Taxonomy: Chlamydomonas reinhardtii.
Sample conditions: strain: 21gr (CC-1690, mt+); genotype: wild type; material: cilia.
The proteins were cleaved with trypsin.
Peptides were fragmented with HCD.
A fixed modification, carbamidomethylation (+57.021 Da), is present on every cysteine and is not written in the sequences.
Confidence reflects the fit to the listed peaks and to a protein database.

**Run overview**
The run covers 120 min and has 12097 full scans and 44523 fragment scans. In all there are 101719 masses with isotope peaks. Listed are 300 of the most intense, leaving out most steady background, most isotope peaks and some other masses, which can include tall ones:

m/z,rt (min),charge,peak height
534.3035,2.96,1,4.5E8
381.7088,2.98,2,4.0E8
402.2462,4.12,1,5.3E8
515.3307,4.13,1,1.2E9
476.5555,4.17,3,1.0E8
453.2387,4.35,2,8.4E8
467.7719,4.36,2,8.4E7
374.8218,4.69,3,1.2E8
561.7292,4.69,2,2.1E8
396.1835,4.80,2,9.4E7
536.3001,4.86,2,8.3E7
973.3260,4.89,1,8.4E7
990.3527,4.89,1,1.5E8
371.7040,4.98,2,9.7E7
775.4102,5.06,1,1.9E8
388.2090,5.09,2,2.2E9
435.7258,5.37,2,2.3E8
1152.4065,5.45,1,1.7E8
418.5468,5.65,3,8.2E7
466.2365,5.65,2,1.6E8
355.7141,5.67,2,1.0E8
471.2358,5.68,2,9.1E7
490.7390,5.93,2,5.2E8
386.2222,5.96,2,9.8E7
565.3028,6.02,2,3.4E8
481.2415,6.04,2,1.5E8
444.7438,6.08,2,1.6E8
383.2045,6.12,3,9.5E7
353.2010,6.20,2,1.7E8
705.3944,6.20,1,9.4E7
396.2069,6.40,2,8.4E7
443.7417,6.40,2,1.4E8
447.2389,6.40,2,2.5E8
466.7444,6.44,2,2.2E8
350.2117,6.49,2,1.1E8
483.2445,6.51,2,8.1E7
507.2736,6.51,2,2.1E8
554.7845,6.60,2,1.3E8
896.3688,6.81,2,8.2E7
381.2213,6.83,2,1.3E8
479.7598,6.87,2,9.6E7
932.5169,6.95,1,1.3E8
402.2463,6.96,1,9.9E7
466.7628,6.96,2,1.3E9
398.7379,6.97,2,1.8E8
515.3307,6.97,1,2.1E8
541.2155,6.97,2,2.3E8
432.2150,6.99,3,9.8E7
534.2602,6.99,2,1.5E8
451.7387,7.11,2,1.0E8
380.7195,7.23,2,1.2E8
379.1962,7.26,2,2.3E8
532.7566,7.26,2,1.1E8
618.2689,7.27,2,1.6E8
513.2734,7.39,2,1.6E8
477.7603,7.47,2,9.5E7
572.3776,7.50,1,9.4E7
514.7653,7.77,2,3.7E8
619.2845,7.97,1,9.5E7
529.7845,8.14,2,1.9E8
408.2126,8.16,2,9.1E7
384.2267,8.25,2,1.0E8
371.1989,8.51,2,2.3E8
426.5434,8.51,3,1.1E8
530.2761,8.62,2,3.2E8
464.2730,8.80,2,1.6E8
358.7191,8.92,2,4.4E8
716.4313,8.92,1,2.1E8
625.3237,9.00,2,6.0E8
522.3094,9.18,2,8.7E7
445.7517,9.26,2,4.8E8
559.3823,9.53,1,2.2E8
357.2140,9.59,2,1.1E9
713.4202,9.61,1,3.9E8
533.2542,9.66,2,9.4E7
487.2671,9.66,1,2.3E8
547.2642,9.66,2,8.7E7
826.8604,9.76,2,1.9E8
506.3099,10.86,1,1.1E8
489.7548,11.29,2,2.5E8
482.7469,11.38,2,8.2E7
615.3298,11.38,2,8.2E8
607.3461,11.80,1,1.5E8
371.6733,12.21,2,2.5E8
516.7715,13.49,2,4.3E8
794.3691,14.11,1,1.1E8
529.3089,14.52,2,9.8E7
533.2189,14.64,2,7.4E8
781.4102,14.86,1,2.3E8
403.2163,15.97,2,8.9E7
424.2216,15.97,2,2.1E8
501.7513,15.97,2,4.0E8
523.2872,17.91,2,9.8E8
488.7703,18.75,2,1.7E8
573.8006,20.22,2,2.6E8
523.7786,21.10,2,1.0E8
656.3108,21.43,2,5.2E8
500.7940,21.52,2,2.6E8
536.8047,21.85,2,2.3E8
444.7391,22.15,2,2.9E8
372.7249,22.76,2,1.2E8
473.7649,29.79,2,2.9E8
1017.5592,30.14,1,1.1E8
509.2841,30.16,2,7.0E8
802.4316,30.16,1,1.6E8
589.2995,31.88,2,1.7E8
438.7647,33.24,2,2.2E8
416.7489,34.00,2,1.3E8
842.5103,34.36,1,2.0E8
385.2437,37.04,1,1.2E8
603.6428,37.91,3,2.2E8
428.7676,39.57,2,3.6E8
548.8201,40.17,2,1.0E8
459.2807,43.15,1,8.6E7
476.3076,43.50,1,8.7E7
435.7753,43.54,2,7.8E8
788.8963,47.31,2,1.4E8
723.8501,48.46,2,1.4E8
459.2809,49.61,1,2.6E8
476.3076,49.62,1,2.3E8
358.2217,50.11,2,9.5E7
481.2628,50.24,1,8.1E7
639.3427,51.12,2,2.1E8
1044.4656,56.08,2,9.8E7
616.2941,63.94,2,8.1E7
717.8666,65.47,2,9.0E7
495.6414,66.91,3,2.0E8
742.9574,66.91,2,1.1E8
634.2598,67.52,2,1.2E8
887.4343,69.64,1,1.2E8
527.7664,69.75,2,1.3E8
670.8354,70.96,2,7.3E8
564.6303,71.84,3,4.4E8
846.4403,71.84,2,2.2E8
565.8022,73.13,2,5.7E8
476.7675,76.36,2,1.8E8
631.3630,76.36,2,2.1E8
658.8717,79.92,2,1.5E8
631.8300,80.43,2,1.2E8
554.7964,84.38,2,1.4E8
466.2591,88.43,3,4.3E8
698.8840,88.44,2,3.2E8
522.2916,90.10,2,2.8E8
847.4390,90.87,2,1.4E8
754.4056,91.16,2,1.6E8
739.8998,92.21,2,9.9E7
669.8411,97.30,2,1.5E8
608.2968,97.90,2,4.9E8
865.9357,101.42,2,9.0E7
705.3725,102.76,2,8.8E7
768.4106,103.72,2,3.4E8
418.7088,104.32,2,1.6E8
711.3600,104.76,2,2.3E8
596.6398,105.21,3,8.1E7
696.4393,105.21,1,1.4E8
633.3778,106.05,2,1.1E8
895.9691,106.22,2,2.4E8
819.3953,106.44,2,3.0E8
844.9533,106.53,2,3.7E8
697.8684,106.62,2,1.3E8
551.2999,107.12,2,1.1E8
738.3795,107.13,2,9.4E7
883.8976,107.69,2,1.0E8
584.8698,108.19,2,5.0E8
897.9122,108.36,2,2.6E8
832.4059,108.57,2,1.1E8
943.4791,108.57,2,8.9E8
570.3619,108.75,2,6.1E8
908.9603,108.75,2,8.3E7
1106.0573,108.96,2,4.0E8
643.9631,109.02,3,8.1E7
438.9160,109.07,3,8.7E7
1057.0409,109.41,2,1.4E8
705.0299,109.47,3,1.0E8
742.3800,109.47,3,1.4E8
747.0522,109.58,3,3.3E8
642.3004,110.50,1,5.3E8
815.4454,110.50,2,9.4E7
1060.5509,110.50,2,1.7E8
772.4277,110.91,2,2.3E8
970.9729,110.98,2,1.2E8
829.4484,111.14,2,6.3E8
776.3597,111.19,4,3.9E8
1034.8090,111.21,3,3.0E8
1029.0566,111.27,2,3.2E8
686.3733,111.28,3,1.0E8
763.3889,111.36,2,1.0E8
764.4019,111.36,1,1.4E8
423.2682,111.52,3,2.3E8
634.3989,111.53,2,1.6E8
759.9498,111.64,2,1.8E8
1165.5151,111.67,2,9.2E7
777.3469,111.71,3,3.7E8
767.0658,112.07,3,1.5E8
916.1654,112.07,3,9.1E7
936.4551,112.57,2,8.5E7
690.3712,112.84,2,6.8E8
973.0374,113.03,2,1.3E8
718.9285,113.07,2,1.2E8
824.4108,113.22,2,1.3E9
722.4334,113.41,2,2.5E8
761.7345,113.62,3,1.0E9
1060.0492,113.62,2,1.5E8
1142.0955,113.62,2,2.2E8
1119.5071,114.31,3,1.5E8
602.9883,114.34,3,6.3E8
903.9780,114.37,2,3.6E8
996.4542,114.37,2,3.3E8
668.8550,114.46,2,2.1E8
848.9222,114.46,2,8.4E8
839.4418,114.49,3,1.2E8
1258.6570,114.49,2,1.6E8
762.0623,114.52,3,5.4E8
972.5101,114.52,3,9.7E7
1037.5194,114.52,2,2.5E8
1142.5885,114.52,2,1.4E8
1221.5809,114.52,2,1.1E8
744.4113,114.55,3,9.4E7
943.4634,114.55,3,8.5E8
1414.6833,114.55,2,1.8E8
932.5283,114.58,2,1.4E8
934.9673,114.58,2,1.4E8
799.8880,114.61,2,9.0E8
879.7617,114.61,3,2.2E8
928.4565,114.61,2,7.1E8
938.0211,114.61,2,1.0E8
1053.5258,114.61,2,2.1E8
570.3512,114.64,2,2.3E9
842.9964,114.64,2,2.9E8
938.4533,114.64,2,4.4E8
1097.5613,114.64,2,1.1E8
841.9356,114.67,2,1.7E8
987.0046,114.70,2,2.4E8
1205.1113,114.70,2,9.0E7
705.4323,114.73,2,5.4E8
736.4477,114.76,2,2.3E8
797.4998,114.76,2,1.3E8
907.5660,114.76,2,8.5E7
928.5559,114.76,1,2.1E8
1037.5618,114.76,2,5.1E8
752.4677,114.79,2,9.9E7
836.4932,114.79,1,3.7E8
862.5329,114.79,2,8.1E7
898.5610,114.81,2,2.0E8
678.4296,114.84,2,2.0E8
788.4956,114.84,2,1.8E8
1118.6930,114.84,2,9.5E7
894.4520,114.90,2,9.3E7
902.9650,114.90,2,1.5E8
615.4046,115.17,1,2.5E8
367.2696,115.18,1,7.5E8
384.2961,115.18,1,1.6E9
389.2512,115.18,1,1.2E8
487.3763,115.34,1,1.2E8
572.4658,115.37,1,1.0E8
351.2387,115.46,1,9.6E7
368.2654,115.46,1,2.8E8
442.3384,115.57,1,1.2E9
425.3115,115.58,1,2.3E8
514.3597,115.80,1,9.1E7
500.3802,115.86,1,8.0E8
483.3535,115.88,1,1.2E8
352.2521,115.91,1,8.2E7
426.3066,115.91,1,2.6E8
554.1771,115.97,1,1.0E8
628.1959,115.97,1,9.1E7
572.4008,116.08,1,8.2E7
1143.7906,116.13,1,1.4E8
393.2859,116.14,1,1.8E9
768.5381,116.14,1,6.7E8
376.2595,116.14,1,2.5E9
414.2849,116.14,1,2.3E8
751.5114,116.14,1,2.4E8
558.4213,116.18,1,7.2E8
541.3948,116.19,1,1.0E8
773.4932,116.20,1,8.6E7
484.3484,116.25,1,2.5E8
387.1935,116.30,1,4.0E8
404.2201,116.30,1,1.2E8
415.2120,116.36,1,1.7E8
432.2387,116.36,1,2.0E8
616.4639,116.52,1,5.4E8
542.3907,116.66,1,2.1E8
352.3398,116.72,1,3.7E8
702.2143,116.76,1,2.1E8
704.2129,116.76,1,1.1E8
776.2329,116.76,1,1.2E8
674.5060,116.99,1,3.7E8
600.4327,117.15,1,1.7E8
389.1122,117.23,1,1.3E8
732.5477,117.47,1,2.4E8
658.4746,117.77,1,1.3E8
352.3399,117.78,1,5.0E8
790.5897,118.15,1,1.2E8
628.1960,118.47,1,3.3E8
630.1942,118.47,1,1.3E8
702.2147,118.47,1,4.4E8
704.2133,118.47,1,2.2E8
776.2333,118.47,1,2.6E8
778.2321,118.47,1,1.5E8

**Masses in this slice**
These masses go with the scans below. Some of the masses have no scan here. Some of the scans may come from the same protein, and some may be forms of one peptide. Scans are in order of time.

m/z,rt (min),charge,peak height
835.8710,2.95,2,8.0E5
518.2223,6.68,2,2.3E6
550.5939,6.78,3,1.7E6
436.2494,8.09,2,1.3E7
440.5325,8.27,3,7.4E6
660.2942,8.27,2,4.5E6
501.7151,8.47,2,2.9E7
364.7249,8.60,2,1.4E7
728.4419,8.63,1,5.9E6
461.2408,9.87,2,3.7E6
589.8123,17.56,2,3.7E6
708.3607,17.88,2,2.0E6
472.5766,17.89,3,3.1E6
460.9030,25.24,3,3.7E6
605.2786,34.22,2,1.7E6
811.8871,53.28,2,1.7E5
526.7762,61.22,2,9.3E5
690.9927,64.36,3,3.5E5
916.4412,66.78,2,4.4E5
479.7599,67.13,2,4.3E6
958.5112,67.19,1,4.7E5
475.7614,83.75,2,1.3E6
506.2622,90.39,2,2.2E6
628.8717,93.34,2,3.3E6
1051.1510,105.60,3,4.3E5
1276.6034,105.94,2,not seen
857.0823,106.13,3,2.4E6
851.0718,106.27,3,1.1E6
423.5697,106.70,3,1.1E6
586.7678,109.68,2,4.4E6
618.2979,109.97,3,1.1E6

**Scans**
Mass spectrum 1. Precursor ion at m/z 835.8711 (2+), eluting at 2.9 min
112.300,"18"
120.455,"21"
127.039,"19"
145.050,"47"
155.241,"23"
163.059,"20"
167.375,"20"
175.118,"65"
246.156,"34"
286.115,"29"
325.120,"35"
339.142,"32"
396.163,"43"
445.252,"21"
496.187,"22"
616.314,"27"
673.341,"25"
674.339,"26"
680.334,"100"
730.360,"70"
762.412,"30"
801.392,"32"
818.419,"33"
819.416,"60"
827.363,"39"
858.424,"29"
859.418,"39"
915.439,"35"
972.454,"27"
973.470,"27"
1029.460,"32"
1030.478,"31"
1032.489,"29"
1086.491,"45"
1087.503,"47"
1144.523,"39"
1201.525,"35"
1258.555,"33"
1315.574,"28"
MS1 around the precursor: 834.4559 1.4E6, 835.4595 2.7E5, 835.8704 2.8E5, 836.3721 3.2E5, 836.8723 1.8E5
Interpreted peaks: [(175.118, "y1"), (246.156, "y2"), (445.252, "y5"), (616.314, "y8"), (673.341, "y9"), (730.360, "y10"), (801.392, "y11"), (858.424, "y12"), (915.439, "y13"), (972.454, "y14"), (1086.491, "y16"), (339.142, "b6-H2O"), (396.163, "b7-H2O"), (827.363, "precursor-NH3^2"), (1087.503, "y16 13C")]
Sequences that fit:
#1 AGGGGGGGGGGGGGGAGGGGGGAAAR (0.90)
Source protein: Uncharacterized protein (CHLRE_01g003532v5, A0A2K3E4V6)

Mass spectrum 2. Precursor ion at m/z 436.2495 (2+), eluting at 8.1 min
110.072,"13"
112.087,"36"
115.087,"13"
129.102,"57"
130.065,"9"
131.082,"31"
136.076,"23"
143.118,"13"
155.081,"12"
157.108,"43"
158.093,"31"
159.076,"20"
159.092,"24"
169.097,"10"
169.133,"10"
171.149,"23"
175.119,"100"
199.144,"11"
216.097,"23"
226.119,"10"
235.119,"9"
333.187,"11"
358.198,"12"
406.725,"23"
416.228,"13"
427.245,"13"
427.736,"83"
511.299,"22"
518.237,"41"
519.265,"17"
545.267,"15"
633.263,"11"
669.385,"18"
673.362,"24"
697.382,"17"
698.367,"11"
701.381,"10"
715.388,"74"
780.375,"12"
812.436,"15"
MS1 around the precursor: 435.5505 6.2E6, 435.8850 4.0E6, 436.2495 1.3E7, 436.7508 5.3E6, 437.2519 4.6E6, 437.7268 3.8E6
Interpreted peaks: [(175.119, "y1"), (519.265, "y4"), (715.388, "y6"), (358.198, "y6^2"), (511.299, "b5"), (697.382, "b6"), (157.108, "y1-H2O"), (158.093, "y1-NH3"), (698.367, "y6-NH3"), (669.385, "a6"), (427.245, "precursor-H2O^2"), (427.736, "precursor-NH3^2"), (131.082, "AS-CO internal"), (159.076, "AS internal"), (112.087, "imm. R-NH3"), (159.092, "imm. W")]
Sequences that fit:
#1 RPVASWR (0.98)
Source protein: Uncharacterized protein (CHLRE_01g017650v5, A0A2K3E5X9)

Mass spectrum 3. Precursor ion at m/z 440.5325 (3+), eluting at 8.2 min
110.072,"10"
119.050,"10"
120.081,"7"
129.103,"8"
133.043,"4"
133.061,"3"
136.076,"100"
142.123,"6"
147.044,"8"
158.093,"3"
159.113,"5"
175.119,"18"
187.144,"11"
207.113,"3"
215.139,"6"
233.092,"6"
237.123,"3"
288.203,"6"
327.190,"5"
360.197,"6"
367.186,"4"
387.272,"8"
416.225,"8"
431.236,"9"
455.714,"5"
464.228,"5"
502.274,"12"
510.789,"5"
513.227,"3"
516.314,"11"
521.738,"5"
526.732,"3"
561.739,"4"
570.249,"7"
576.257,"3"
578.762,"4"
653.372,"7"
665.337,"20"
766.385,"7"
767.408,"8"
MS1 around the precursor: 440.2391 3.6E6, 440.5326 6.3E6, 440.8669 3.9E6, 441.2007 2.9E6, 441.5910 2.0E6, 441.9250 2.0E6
Interpreted peaks: [(175.119, "y1"), (288.203, "y2"), (387.272, "y3"), (516.314, "y4"), (653.372, "y5"), (327.190, "y5^2"), (464.228, "y7^2"), (521.738, "y8^2"), (578.762, "y9^2"), (158.093, "y1-NH3"), (455.714, "y7-NH3^2"), (513.227, "y8-NH3^2"), (570.249, "y9-NH3^2"), (110.072, "imm. H"), (133.043, "imm. C(cam)"), (136.076, "imm. Y")]
Sequences that fit:
#1 YNDCNHEVLR (0.99)
Source protein: Uncharacterized protein (CHLRE_01g017650v5, A0A2K3E5X9)
Probably mixed in: LTYAAGQR (2+), giving b2 215.139, y3 360.197, y4 431.236, y5 502.274, y6 665.337, y7 766.385

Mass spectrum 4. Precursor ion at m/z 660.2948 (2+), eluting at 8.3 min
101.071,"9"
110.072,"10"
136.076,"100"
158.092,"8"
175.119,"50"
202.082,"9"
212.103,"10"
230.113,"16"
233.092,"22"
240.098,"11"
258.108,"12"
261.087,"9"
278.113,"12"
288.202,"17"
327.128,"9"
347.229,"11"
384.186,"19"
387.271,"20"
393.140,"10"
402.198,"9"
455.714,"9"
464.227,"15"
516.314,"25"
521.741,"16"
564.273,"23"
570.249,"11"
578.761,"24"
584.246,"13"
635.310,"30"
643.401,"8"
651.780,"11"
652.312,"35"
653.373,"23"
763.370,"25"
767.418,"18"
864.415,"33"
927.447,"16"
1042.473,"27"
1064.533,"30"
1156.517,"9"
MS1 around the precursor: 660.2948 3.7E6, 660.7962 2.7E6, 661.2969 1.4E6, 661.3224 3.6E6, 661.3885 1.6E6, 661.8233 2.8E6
Same neutral mass as scan 3, at another charge and at about the same time. The peaks in common include scan 3's y1, y2, y3, y4, y5, y7^2, y8^2 and y9^2.
Interpreted peaks: [(175.119, "y1"), (288.202, "y2"), (387.271, "y3"), (516.314, "y4"), (653.373, "y5"), (767.418, "y6"), (927.447, "y7"), (464.227, "y7^2"), (1042.473, "y8"), (521.741, "y8^2"), (1156.517, "y9"), (578.761, "y9^2"), (278.113, "b2"), (393.140, "b3"), (158.092, "y1-NH3"), (455.714, "y7-NH3^2"), (570.249, "y9-NH3^2"), (261.087, "b2-NH3"), (651.780, "precursor-NH3^2"), (110.072, "imm. H"), (136.076, "imm. Y")]
Sequences that fit:
#1 YNDCNHEVLR (0.99)
Source protein: Uncharacterized protein (CHLRE_01g017650v5, A0A2K3E5X9)

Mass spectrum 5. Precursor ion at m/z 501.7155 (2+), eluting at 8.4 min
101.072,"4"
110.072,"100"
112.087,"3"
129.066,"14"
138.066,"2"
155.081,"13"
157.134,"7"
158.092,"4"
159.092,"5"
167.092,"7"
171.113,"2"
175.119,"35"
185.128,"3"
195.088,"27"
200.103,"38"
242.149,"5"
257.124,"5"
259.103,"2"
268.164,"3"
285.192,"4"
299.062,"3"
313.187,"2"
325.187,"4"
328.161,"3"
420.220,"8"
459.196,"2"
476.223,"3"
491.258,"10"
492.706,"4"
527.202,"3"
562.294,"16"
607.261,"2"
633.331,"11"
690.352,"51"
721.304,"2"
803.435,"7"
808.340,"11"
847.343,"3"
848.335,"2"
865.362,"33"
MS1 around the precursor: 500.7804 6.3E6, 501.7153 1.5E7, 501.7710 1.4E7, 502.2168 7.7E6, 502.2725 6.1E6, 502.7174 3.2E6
Interpreted peaks: [(175.119, "y1"), (476.223, "y3"), (607.261, "y4"), (721.304, "y5"), (808.340, "y6"), (865.362, "y7"), (195.088, "b2"), (527.202, "b5"), (158.092, "y1-NH3"), (459.196, "y3-NH3"), (847.343, "y7-H2O"), (848.335, "y7-NH3"), (167.092, "a2"), (492.706, "precursor-H2O^2"), (259.103, "GSN internal"), (110.072, "imm. H"), (112.087, "imm. R-NH3"), (159.092, "imm. W")]
Sequences that fit:
#1 HGSNMWDR (0.99)
Source protein: Uncharacterized protein (CHLRE_07g326650v5, A0A2K3DJL3)

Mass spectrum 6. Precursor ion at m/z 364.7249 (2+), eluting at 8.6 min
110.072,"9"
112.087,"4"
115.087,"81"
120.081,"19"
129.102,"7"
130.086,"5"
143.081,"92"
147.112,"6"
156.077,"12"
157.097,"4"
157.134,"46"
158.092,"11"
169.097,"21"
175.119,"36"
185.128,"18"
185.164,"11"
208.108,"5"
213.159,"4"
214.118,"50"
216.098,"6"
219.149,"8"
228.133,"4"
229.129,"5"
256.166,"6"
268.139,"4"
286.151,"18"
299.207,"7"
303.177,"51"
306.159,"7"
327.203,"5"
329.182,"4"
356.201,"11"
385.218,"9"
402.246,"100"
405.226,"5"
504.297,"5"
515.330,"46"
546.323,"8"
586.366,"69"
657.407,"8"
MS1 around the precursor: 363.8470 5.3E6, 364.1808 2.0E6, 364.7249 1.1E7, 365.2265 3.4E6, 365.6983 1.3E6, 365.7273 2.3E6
Interpreted peaks: [(175.119, "y1"), (303.177, "y3"), (402.246, "y4"), (515.330, "y5"), (586.366, "y6"), (657.407, "y7"), (143.081, "b2"), (214.118, "b3"), (327.203, "b4"), (158.092, "y1-NH3"), (229.129, "y2-NH3"), (286.151, "y3-NH3"), (385.218, "y4-NH3"), (115.087, "a2"), (299.207, "a4"), (129.102, "VG-CO internal"), (157.097, "VG internal"), (157.134, "AL-CO internal"), (185.128, "AL internal"), (185.164, "LV-CO internal"), (213.159, "LV internal"), (228.133, "VGA internal"), (256.166, "AAL internal"), (112.087, "imm. R-NH3")]
Sequences that fit:
#1 AAALVGAR (0.99)
Source protein: Uncharacterized protein (CHLRE_01g017650v5, A0A2K3E5X9)

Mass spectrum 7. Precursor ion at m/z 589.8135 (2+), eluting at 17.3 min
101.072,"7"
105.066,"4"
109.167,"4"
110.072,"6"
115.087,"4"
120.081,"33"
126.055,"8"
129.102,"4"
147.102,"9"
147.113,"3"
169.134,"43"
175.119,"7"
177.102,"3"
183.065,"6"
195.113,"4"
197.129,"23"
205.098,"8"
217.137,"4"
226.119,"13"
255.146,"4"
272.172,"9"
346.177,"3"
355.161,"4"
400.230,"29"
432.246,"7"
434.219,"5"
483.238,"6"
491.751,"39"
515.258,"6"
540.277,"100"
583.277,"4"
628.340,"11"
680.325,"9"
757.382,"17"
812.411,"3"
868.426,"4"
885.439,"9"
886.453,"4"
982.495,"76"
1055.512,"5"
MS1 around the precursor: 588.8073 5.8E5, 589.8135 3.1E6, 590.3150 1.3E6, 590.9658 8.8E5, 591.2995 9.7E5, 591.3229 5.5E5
Interpreted peaks: [(175.119, "y1"), (272.172, "y2"), (400.230, "y3"), (515.258, "y4"), (628.340, "y5"), (757.382, "y6"), (885.439, "y7"), (982.495, "y8"), (491.751, "y8^2"), (540.277, "y9^2"), (197.129, "b2"), (255.146, "y2-NH3"), (434.219, "y7-H2O^2"), (483.238, "y8-NH3^2"), (169.134, "a2"), (195.113, "PP internal"), (226.119, "PQ internal"), (355.161, "PQE internal"), (680.325, "PPQELD internal"), (101.072, "imm. Q")]
Sequences that fit:
#1 VPPQELDQPR (0.99)
Source protein: Uncharacterized protein (CHLRE_01g017650v5, A0A2K3E5X9)

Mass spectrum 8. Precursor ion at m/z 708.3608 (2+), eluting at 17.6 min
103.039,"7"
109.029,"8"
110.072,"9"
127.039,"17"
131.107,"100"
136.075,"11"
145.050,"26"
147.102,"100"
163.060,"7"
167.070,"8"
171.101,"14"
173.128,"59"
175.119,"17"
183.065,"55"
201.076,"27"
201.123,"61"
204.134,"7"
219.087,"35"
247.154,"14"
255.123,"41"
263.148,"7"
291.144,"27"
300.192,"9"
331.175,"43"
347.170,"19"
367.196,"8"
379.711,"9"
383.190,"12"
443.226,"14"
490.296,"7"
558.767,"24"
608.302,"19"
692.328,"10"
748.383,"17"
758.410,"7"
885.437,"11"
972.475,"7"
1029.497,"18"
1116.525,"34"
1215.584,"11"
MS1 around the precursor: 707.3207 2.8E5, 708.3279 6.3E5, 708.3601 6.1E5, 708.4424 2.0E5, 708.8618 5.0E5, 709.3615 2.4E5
Interpreted peaks: [(175.119, "y1"), (490.296, "y4"), (748.383, "y6"), (885.437, "y7"), (443.226, "y7^2"), (972.475, "y8"), (1029.497, "y9"), (1116.525, "y10"), (558.767, "y10^2"), (1215.584, "y11"), (608.302, "y11^2"), (201.123, "b2"), (300.192, "b3"), (173.128, "a2"), (110.072, "imm. H")]
Sequences that fit:
#1 SLVSGSHEETTLR (0.99)
Source protein: Uncharacterized protein (CHLRE_08g364000v5, A0A2K3DGQ3)

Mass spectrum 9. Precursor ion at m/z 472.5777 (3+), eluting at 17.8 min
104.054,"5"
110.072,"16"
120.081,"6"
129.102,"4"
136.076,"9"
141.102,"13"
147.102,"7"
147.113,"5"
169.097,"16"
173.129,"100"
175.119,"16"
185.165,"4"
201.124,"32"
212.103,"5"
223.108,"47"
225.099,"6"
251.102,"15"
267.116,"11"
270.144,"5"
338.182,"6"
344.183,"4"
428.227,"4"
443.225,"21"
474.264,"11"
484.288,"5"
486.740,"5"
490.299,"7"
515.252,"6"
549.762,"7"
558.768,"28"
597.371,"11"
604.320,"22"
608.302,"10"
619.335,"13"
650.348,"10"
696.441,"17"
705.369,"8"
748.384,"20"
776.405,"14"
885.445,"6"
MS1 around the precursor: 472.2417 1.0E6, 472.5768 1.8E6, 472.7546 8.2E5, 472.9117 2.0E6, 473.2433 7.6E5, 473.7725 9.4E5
Same neutral mass as scan 8, at another charge and at about the same time. Shared peaks include scan 8's b2, y1, y4, y6, y7, y7^2, y10^2 and y11^2.
Interpreted peaks: [(175.119, "y1"), (490.299, "y4"), (619.335, "y5"), (748.384, "y6"), (885.445, "y7"), (443.225, "y7^2"), (486.740, "y8^2"), (515.252, "y9^2"), (558.768, "y10^2"), (608.302, "y11^2"), (201.124, "b2"), (549.762, "y10-H2O^2"), (173.129, "a2"), (225.099, "SH internal"), (110.072, "imm. H")]
Sequences that fit:
#1 SLVSGSHEETTLR (0.99)
Source protein: Uncharacterized protein (CHLRE_08g364000v5, A0A2K3DGQ3)

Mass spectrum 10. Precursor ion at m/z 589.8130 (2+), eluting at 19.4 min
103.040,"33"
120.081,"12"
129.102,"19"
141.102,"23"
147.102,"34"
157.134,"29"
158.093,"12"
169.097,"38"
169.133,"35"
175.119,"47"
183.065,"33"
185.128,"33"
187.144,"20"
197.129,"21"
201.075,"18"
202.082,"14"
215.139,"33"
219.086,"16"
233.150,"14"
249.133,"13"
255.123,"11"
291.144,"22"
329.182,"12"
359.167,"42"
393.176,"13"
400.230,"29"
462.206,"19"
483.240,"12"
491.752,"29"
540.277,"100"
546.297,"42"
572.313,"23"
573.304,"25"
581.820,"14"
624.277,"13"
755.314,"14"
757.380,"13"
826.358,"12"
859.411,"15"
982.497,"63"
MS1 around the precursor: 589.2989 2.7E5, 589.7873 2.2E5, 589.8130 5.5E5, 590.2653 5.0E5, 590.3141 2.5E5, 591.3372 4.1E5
The same precursor as scan 7, but 2 min later. The peaks in common include that scan's b2, y1, y3, y6, y8, y8^2 and y9^2.
Interpreted peaks: [(175.119, "y1"), (400.230, "y3"), (757.380, "y6"), (982.497, "y8"), (491.752, "y8^2"), (540.277, "y9^2"), (197.129, "b2"), (158.093, "y1-NH3"), (483.240, "y8-NH3^2"), (169.133, "a2")]
Sequences that fit:
#1 VPPQELDQPR (0.99)
Source protein: Uncharacterized protein (CHLRE_01g017650v5, A0A2K3E5X9)

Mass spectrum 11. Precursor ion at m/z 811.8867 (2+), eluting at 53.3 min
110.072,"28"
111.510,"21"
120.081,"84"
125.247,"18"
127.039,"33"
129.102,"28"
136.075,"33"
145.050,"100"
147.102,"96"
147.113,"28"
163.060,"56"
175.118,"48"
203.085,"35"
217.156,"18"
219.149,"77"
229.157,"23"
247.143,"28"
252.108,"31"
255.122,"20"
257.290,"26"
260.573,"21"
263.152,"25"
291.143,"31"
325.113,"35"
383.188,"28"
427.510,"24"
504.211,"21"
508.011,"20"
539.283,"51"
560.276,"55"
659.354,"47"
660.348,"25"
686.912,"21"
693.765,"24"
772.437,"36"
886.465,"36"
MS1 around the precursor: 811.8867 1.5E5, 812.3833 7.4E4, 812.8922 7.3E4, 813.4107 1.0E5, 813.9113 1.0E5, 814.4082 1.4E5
Interpreted peaks: [(175.118, "y1"), (560.276, "y4"), (659.354, "y5"), (772.437, "y6"), (886.465, "y7"), (247.143, "b2"), (219.149, "a2"), (120.081, "imm. F")]
Sequences that fit:
#1 FVNDCTNLVQEQR (0.90)
Source protein: Uncharacterized protein (CHLRE_09g417200v5, A8J538)

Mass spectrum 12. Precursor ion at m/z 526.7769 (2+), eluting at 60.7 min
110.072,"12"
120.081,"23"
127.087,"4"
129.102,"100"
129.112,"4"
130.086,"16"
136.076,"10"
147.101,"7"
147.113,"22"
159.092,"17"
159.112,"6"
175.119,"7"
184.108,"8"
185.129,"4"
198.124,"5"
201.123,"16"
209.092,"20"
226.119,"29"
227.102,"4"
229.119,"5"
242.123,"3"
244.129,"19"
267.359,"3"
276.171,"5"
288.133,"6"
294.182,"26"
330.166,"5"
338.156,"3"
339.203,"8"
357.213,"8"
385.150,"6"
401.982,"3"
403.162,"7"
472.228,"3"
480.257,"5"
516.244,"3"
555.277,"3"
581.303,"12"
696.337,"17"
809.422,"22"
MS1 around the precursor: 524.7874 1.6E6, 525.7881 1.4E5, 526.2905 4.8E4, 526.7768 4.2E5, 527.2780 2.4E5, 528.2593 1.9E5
Interpreted peaks: [(147.113, "y1"), (294.182, "y2"), (480.257, "y3"), (581.303, "y4"), (696.337, "y5"), (809.422, "y6"), (244.129, "b2"), (357.213, "b3"), (129.102, "y1-H2O"), (130.086, "y1-NH3"), (276.171, "y2-H2O"), (226.119, "b2-H2O"), (227.102, "b2-NH3"), (339.203, "b3-H2O"), (555.277, "b5-H2O"), (201.123, "ID-CO internal"), (229.119, "ID internal"), (288.133, "TW internal"), (330.166, "IDT internal"), (385.150, "DTW-H2O internal"), (403.162, "DTW internal"), (516.244, "IDTW internal"), (120.081, "imm. F"), (159.092, "imm. W")]
Sequences that fit:
#1 DKIDTWFK (0.99)
Source protein: Leucine-rich repeat-containing protein 51 (CHLRE_03g174250v5, A8IE76)

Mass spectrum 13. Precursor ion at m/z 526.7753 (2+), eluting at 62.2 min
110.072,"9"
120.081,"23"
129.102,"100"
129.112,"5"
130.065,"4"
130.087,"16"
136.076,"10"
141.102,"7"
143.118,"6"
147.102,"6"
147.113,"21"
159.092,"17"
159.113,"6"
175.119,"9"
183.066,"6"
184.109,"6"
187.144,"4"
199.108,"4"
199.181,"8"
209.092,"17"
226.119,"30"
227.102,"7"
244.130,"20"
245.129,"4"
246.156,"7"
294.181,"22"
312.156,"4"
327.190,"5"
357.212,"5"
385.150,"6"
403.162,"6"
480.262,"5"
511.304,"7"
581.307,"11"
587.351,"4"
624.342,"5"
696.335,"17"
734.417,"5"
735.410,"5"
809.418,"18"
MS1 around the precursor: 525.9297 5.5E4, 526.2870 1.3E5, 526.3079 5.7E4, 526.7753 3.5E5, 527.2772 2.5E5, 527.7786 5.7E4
The same precursor as scan 12, but 2 min later. The peaks in common include scan 12's b2, b3, y1, y2, y3, y4, y5 and y6.
Interpreted peaks: [(147.113, "y1"), (294.181, "y2"), (480.262, "y3"), (581.307, "y4"), (696.335, "y5"), (809.418, "y6"), (244.130, "b2"), (357.212, "b3"), (129.102, "y1-H2O"), (130.087, "y1-NH3"), (226.119, "b2-H2O"), (227.102, "b2-NH3"), (385.150, "DTW-H2O internal"), (403.162, "DTW internal"), (120.081, "imm. F"), (159.092, "imm. W")]
Sequences that fit:
#1 DKIDTWFK (0.99)
Source protein: Leucine-rich repeat-containing protein 51 (CHLRE_03g174250v5, A8IE76)

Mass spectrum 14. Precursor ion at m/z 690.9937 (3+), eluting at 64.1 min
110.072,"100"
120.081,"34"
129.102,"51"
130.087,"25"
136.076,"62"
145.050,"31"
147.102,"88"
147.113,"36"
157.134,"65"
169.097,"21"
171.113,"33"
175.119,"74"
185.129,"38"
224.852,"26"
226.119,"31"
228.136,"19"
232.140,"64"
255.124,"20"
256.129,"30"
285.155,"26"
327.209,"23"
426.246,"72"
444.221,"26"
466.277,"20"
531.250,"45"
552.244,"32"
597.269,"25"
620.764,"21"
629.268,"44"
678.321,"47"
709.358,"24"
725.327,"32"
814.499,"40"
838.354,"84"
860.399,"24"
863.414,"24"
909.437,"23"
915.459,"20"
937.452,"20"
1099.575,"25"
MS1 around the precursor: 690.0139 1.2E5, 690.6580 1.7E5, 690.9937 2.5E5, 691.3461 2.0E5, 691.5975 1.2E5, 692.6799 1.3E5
Interpreted peaks: [(175.119, "y1"), (232.140, "y2"), (444.221, "y4"), (531.250, "y5"), (678.321, "y6"), (838.354, "y7"), (597.269, "y11-NH3^2"), (226.119, "b2-NH3"), (120.081, "imm. F")]
Sequences that fit:
#1 KNSINSSEVSSVCFSPDGR with an M+1 precursor (0.90)
Source protein: Uncharacterized protein (CHLRE_08g364000v5, A0A2K3DGQ3)

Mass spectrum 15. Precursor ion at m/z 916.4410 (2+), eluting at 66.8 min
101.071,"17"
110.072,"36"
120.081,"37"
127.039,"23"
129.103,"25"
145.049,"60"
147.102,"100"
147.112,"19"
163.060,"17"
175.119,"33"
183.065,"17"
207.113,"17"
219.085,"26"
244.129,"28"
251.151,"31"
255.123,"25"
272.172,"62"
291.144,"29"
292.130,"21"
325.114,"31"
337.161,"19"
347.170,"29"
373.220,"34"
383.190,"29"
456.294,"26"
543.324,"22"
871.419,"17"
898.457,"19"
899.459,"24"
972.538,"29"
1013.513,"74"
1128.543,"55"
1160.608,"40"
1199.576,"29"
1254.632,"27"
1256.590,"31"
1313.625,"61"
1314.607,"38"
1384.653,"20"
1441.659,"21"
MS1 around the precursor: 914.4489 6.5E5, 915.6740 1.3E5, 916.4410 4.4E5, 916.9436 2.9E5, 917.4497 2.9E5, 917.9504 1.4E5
Interpreted peaks: [(175.119, "y1"), (272.172, "y2"), (373.220, "y3"), (543.324, "y5"), (899.459, "y11"), (1013.513, "y13"), (1128.543, "y14"), (1199.576, "y15"), (1256.590, "y16"), (1313.625, "y17"), (1384.653, "y18"), (1441.659, "y19"), (244.129, "b3"), (129.103, "a2"), (292.130, "SFG internal"), (120.081, "imm. F")]
Sequences that fit:
#1 GVSFGAGGADGGGGGGGAGLTPR (0.99)
Source protein: Uncharacterized protein (CHLRE_01g003532v5, A0A2K3E4V6)

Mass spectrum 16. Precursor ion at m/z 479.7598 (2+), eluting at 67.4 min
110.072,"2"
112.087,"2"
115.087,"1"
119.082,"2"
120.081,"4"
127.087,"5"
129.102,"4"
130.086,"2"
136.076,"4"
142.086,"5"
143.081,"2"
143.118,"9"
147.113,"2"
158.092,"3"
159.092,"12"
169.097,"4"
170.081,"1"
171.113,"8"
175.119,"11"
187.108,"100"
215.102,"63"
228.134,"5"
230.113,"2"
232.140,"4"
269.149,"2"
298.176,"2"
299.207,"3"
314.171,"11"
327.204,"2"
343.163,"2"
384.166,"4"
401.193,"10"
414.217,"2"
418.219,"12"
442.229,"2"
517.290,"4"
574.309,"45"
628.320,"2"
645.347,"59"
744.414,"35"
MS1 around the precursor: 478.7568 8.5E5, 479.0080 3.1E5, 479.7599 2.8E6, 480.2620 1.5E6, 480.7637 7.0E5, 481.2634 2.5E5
Interpreted peaks: [(175.119, "y1"), (232.140, "y2"), (418.219, "y3"), (517.290, "y4"), (574.309, "y5"), (645.347, "y6"), (744.414, "y7"), (215.102, "b2"), (314.171, "b3"), (442.229, "b5"), (158.092, "y1-NH3"), (401.193, "y3-NH3"), (628.320, "y6-NH3"), (187.108, "a2"), (143.118, "VA-CO internal"), (171.113, "VA internal"), (228.134, "VAG internal"), (327.204, "VVAG internal"), (112.087, "imm. R-NH3"), (159.092, "imm. W")]
Sequences that fit:
#1 DVVAGVWGR (0.99)
Source protein: Uncharacterized protein (CHLRE_01g017650v5, A0A2K3E5X9)

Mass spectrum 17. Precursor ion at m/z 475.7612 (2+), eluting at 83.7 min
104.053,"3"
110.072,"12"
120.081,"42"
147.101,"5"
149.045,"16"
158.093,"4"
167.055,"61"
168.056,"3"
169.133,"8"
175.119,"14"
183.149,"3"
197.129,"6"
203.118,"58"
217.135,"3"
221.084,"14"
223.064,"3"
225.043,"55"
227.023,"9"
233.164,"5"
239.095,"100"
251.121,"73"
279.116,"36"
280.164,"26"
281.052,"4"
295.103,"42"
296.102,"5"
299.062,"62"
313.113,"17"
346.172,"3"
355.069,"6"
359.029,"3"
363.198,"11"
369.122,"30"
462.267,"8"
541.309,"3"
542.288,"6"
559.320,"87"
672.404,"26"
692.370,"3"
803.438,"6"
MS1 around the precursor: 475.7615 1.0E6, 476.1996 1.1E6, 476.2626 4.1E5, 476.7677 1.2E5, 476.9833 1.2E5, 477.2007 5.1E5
Interpreted peaks: [(175.119, "y1"), (363.198, "y3"), (462.267, "y4"), (559.320, "y5"), (280.164, "y5^2"), (672.404, "y6"), (803.438, "y7"), (279.116, "b2"), (158.093, "y1-NH3"), (346.172, "y3-NH3"), (541.309, "y5-H2O"), (542.288, "y5-NH3"), (251.121, "a2"), (104.053, "imm. M"), (120.081, "imm. F")]
Sequences that fit:
#1 FMLPVSTR (0.99)
Source protein: Uncharacterized protein (CHLRE_08g364000v5, A0A2K3DGQ3)

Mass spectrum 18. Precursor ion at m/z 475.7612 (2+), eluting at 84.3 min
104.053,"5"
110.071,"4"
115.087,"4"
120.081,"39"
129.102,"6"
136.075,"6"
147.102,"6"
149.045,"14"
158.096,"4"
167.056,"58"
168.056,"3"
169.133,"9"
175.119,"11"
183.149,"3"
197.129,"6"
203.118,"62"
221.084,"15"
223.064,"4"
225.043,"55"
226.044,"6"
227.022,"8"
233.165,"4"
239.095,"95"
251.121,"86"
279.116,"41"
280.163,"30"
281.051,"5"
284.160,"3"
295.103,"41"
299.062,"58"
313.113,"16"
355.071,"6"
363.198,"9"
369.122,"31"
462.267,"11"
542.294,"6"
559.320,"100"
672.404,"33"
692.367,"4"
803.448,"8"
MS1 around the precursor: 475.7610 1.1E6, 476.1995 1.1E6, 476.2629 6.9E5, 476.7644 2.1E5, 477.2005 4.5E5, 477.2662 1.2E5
Same precursor as scan 17. Shared peaks include scan 17's b2, y1, y3, y4, y5, y5^2, y6 and y7.
Interpreted peaks: [(175.119, "y1"), (363.198, "y3"), (462.267, "y4"), (559.320, "y5"), (280.163, "y5^2"), (672.404, "y6"), (803.448, "y7"), (279.116, "b2"), (542.294, "y5-NH3"), (251.121, "a2"), (169.133, "PV-CO internal"), (197.129, "PV internal"), (284.160, "PVS internal"), (104.053, "imm. M"), (120.081, "imm. F")]
Sequences that fit:
#1 FMLPVSTR (0.99)
Source protein: Uncharacterized protein (CHLRE_08g364000v5, A0A2K3DGQ3)

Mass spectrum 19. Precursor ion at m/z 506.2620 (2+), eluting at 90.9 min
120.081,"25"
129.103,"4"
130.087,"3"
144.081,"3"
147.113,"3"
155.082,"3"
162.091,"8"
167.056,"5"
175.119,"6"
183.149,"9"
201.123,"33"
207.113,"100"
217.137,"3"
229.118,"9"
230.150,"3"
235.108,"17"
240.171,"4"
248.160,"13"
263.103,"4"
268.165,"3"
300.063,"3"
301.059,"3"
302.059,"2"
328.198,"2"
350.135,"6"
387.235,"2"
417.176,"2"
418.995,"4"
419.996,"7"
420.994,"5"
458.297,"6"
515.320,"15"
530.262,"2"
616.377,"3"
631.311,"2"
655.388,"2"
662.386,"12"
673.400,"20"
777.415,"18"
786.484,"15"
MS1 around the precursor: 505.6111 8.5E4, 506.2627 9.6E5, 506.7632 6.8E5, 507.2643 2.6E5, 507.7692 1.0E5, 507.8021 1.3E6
Interpreted peaks: [(147.113, "y1"), (248.160, "y2"), (458.297, "y4"), (515.320, "y5"), (662.386, "y6"), (777.415, "y7"), (235.108, "b2"), (350.135, "b3"), (129.103, "y1-H2O"), (130.087, "y1-NH3"), (230.150, "y2-H2O"), (207.113, "a2"), (155.082, "GP internal"), (263.103, "FD internal"), (268.165, "GPI internal"), (417.176, "DFGP internal"), (120.081, "imm. F")]
Sequences that fit:
#1 SFDFGPITK (0.99)
Source protein: Leucine-rich repeat-containing protein 51 (CHLRE_03g174250v5, A8IE76)

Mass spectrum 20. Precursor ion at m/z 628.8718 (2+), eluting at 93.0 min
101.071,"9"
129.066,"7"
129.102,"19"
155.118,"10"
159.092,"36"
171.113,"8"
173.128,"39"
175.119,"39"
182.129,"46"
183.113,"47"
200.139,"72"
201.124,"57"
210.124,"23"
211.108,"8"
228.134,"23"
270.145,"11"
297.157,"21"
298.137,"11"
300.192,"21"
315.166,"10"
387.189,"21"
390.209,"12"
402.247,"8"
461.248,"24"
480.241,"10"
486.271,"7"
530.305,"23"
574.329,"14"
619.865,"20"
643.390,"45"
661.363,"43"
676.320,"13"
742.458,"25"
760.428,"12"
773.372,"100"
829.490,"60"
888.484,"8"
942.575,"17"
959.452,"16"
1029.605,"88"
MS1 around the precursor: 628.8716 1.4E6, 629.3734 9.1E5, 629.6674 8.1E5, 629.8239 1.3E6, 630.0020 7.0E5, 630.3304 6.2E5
Interpreted peaks: [(175.119, "y1"), (402.247, "y3"), (530.305, "y4"), (643.390, "y5"), (742.458, "y6"), (829.490, "y7"), (942.575, "y8"), (1029.605, "y9"), (228.134, "b2"), (315.166, "b3"), (210.124, "b2-H2O"), (211.108, "b2-NH3"), (297.157, "b3-H2O"), (298.137, "b3-NH3"), (101.071, "a1"), (200.139, "a2"), (619.865, "precursor-H2O^2")]
Sequences that fit:
#1 QVSLSVIQQVR (0.99)
Source protein: Uncharacterized protein (CHLRE_01g017650v5, A0A2K3E5X9)
Probably mixed in: SLVWPGAVCGGR (2+), giving b2 201.124, b3 300.192, b4 486.271, y7 676.320, y8 773.372, y9 959.452

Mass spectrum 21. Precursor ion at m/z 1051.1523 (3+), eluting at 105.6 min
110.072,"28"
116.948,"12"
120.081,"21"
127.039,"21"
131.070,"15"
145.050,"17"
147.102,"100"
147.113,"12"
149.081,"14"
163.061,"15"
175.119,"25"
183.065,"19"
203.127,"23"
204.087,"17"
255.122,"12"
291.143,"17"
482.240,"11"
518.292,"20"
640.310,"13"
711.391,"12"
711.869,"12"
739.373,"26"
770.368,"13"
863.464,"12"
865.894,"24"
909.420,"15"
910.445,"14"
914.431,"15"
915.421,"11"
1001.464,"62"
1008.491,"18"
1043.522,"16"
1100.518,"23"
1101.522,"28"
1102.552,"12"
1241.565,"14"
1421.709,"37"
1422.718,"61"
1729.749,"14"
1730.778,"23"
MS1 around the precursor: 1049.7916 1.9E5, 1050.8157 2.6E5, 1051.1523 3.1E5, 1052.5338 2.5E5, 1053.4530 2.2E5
Interpreted peaks: [(175.119, "y1"), (518.292, "y4"), (770.368, "y6"), (914.431, "y8"), (1001.464, "y9"), (1100.518, "y10"), (1729.749, "y16"), (482.240, "b5"), (640.310, "b7"), (739.373, "b8"), (1008.491, "b11-H2O"), (110.072, "imm. H"), (120.081, "imm. F"), (1101.522, "y10 13C")]
Sequences that fit:
#1 LSGHSSAVTSVCFSPDGCSLVSGSHDETLR with an M+2 precursor (0.90)
Source protein: Uncharacterized protein (CHLRE_08g364000v5, A0A2K3DGQ3)

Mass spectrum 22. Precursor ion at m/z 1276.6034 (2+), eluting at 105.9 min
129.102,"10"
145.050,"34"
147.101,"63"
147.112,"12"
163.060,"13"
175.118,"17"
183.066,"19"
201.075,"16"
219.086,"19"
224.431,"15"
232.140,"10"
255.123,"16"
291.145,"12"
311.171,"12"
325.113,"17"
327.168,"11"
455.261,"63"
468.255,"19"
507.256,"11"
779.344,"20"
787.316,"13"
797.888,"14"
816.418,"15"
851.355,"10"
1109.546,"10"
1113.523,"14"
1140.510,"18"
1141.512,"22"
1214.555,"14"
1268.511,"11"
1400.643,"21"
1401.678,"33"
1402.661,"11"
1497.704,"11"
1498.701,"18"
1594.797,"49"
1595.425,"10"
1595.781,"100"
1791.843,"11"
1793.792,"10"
Interpreted peaks: [(147.112, "y1"), (455.261, "y4"), (816.418, "y7"), (1400.643, "y13"), (1497.704, "y14"), (1594.797, "y15"), (797.888, "y15^2"), (129.102, "y1-H2O"), (311.171, "AAAP internal"), (1498.701, "y14 13C")]
Sequences that fit:
#1 VADGATNDAAAPPPPAMGMPTYPPNK with an M+1 precursor (0.55)
Source protein: Uncharacterized protein (CHLRE_07g326650v5, A0A2K3DJL3), if the peptide is right

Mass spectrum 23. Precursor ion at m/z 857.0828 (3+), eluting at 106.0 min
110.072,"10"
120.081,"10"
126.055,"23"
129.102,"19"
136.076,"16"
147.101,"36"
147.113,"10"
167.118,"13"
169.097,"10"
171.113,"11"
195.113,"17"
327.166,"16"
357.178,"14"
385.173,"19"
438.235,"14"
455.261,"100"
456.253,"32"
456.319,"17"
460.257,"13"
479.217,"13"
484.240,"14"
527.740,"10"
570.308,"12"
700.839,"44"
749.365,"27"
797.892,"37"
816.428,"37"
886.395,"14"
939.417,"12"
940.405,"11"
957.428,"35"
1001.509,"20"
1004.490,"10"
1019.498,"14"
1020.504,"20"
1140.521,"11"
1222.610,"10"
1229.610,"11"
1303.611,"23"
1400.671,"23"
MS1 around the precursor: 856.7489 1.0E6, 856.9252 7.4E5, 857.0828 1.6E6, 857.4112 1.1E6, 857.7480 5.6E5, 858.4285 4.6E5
Interpreted peaks: [(147.113, "y1"), (455.261, "y4"), (816.428, "y7"), (1004.490, "y9"), (1303.611, "y12"), (1400.671, "y13"), (700.839, "y13^2"), (749.365, "y14^2"), (171.113, "b2"), (886.395, "b10"), (957.428, "b11"), (129.102, "y1-H2O"), (438.235, "y4-NH3"), (939.417, "b11-H2O"), (940.405, "b11-NH3"), (167.118, "PP-CO internal"), (169.097, "PA internal"), (195.113, "PP internal"), (327.166, "AAAP(ox) internal"), (136.076, "imm. Y")]
Sequences that fit:
#1 VADGATNDAAAP(ox)PPPAMGMPTYPPNK with an M+2 precursor (0.75)
#2 VADGATNDAAAPP(ox)PPAMGMPTYPPNK with an M+2 precursor (0.15)
The site of the modification is ambiguous.
Source protein: Uncharacterized protein (CHLRE_07g326650v5, A0A2K3DJL3)

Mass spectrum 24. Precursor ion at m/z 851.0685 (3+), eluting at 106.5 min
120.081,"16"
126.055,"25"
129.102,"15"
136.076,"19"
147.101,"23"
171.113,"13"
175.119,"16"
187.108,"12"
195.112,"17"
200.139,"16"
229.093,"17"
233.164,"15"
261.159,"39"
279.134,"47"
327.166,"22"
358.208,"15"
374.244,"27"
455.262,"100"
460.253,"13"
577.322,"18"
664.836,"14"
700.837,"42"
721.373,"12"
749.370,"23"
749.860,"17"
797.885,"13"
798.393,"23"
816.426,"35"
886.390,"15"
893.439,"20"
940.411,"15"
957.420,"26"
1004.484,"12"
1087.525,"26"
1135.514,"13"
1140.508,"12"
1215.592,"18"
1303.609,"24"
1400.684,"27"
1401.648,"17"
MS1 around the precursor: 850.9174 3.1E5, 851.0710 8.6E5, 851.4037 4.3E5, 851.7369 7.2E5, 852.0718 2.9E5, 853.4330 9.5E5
Interpreted peaks: [(261.159, "y2"), (358.208, "y3"), (455.262, "y4"), (816.426, "y7"), (1004.484, "y9"), (1135.514, "y10"), (1303.609, "y12"), (1400.684, "y13"), (700.837, "y13^2"), (749.370, "y14^2"), (797.885, "y15^2"), (171.113, "b2"), (886.390, "b10"), (957.420, "b11"), (129.102, "y1-H2O"), (940.411, "b11-NH3"), (195.112, "PP internal"), (460.253, "PPPPA internal"), (136.076, "imm. Y"), (798.393, "y15^2 13C")]
Sequences that fit:
#1 VADGATNDAAAPPPPAMGMPTYPPNK (0.90)
Source protein: Uncharacterized protein (CHLRE_07g326650v5, A0A2K3DJL3)

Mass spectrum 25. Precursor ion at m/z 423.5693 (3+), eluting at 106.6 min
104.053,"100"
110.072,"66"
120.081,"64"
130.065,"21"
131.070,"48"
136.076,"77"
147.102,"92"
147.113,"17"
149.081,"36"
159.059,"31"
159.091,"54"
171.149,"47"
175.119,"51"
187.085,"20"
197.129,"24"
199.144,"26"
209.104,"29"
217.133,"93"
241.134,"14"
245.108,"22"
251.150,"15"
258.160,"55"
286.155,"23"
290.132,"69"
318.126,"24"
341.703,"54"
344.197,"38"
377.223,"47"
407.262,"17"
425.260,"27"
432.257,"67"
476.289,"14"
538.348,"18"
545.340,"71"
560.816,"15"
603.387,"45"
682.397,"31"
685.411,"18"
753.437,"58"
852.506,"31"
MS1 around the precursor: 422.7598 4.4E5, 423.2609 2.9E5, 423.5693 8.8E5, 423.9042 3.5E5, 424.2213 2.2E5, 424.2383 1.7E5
Interpreted peaks: [(175.119, "y1"), (432.257, "y4"), (545.340, "y5"), (682.397, "y6"), (341.703, "y6^2"), (753.437, "y7"), (377.223, "y7^2"), (852.506, "y8"), (476.289, "y9^2"), (318.126, "b2"), (560.816, "y10-NH3^2"), (290.132, "a2"), (171.149, "VV-CO internal"), (199.144, "VV internal"), (209.104, "AH internal"), (251.150, "HL internal"), (258.160, "WV-CO internal"), (286.155, "WV internal"), (104.053, "imm. M"), (110.072, "imm. H"), (159.091, "imm. W")]
Sequences that fit:
#1 MWVVAHLSGLR (0.99)
Source protein: Leucine-rich repeat-containing protein 51 (CHLRE_03g174250v5, A8IE76)

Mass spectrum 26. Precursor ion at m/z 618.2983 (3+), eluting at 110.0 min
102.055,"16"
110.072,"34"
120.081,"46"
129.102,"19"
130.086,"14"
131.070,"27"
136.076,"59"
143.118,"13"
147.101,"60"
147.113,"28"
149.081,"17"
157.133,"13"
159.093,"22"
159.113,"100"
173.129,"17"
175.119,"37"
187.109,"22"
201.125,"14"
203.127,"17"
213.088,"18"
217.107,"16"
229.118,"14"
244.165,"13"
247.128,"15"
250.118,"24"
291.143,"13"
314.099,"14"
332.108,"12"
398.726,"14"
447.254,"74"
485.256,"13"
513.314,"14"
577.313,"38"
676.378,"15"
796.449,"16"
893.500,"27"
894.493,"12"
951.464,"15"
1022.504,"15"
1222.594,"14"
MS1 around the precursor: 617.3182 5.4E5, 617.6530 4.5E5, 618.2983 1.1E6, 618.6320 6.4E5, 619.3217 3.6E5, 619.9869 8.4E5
Interpreted peaks: [(175.119, "y1"), (485.256, "y3"), (951.464, "y7"), (1022.504, "y8"), (1222.594, "y10"), (187.109, "b2"), (159.113, "a2"), (314.099, "DSE-H2O internal"), (332.108, "DSE internal"), (102.055, "imm. E"), (110.072, "imm. H"), (120.081, "imm. F"), (136.076, "imm. Y")]
Sequences that fit:
#1 SVDSELAEASELHFYR (0.90)
Source protein: Uncharacterized protein (CHLRE_01g003532v5, A0A2K3E4V6)

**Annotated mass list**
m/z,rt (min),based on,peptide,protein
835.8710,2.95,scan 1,AGGGGGGGGGGGGGGAGGGGGGAAAR,Uncharacterized protein (A0A2K3E4V6)
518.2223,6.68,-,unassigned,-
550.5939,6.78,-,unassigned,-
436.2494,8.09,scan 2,RPVASWR,Uncharacterized protein (A0A2K3E5X9)
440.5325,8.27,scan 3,YNDCNHEVLR,Uncharacterized protein (A0A2K3E5X9)
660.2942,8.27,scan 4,YNDCNHEVLR,Uncharacterized protein (A0A2K3E5X9)
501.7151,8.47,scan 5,HGSNMWDR,Uncharacterized protein (A0A2K3DJL3)
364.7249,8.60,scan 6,AAALVGAR,Uncharacterized protein (A0A2K3E5X9)
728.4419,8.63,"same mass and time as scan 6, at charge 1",AAALVGAR,Uncharacterized protein (A0A2K3E5X9)
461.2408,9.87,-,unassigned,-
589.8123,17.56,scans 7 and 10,VPPQELDQPR,Uncharacterized protein (A0A2K3E5X9)
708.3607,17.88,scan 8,SLVSGSHEETTLR,Uncharacterized protein (A0A2K3DGQ3)
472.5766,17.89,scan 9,SLVSGSHEETTLR,Uncharacterized protein (A0A2K3DGQ3)
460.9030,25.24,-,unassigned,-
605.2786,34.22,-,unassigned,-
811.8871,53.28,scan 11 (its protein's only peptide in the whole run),FVNDCTNLVQEQR,Uncharacterized protein (A8J538) (rests on one peptide)
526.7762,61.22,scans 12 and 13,DKIDTWFK,Leucine-rich repeat-containing protein 51 (A8IE76)
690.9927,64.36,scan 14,KNSINSSEVSSVCFSPDGR with an M+1 precursor,Uncharacterized protein (A0A2K3DGQ3)
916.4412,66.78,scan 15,GVSFGAGGADGGGGGGGAGLTPR,Uncharacterized protein (A0A2K3E4V6)
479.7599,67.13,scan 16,DVVAGVWGR,Uncharacterized protein (A0A2K3E5X9)
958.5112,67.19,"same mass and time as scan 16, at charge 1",DVVAGVWGR,Uncharacterized protein (A0A2K3E5X9)
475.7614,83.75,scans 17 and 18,FMLPVSTR,Uncharacterized protein (A0A2K3DGQ3)
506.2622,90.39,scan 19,SFDFGPITK,Leucine-rich repeat-containing protein 51 (A8IE76)
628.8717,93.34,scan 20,QVSLSVIQQVR,Uncharacterized protein (A0A2K3E5X9)
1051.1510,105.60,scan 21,LSGHSSAVTSVCFSPDGCSLVSGSHDETLR with an M+2 precursor,Uncharacterized protein (A0A2K3DGQ3)
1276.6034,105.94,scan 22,VADGATNDAAAPPPPAMGMPTYPPNK with an M+1 precursor (uncertain),"Uncharacterized protein (A0A2K3DJL3), if the peptide is right"
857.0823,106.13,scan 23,VADGATNDAAAP(ox)PPPAMGMPTYPPNK with an M+2 precursor (site uncertain),Uncharacterized protein (A0A2K3DJL3)
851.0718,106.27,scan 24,VADGATNDAAAPPPPAMGMPTYPPNK,Uncharacterized protein (A0A2K3DJL3)
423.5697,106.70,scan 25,MWVVAHLSGLR,Leucine-rich repeat-containing protein 51 (A8IE76)
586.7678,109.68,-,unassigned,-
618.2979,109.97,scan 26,SVDSELAEASELHFYR,Uncharacterized protein (A0A2K3E4V6)

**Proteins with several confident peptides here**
- Scans 1, 15 and 26: 3 peptides of Uncharacterized protein (CHLRE_01g003532v5, A0A2K3E4V6). These scans cover residues 183-198, 420-445 and 1699-1721 of its 1817 residues.
- Scans 2, 3, 4, 6, 7, 10, 16 and 20: 6 peptides of Uncharacterized protein (CHLRE_01g017650v5, A0A2K3E5X9). These scans cover residues 9-15, 72-82, 103-112, 151-160, 162-169 and 175-183 of its 274 residues.
- Scans 5, 23 and 24: 2 peptides of Uncharacterized protein (CHLRE_07g326650v5, A0A2K3DJL3). These scans cover residues 109-116 and 121-146 of its 160 residues. Scan 22 may belong here too.
- Scans 8, 9, 14, 17, 18 and 21: 4 peptides of Uncharacterized protein (CHLRE_08g364000v5, A0A2K3DGQ3). These scans cover residues 1743-1755, 1772-1790, 1985-2014 and 2020-2027 of its 2032 residues.
- Scans 12, 13, 19 and 25: 3 peptides of Leucine-rich repeat-containing protein 51 (CHLRE_03g174250v5, A8IE76). These scans cover residues 227-246 and 250-257 of its 263 residues.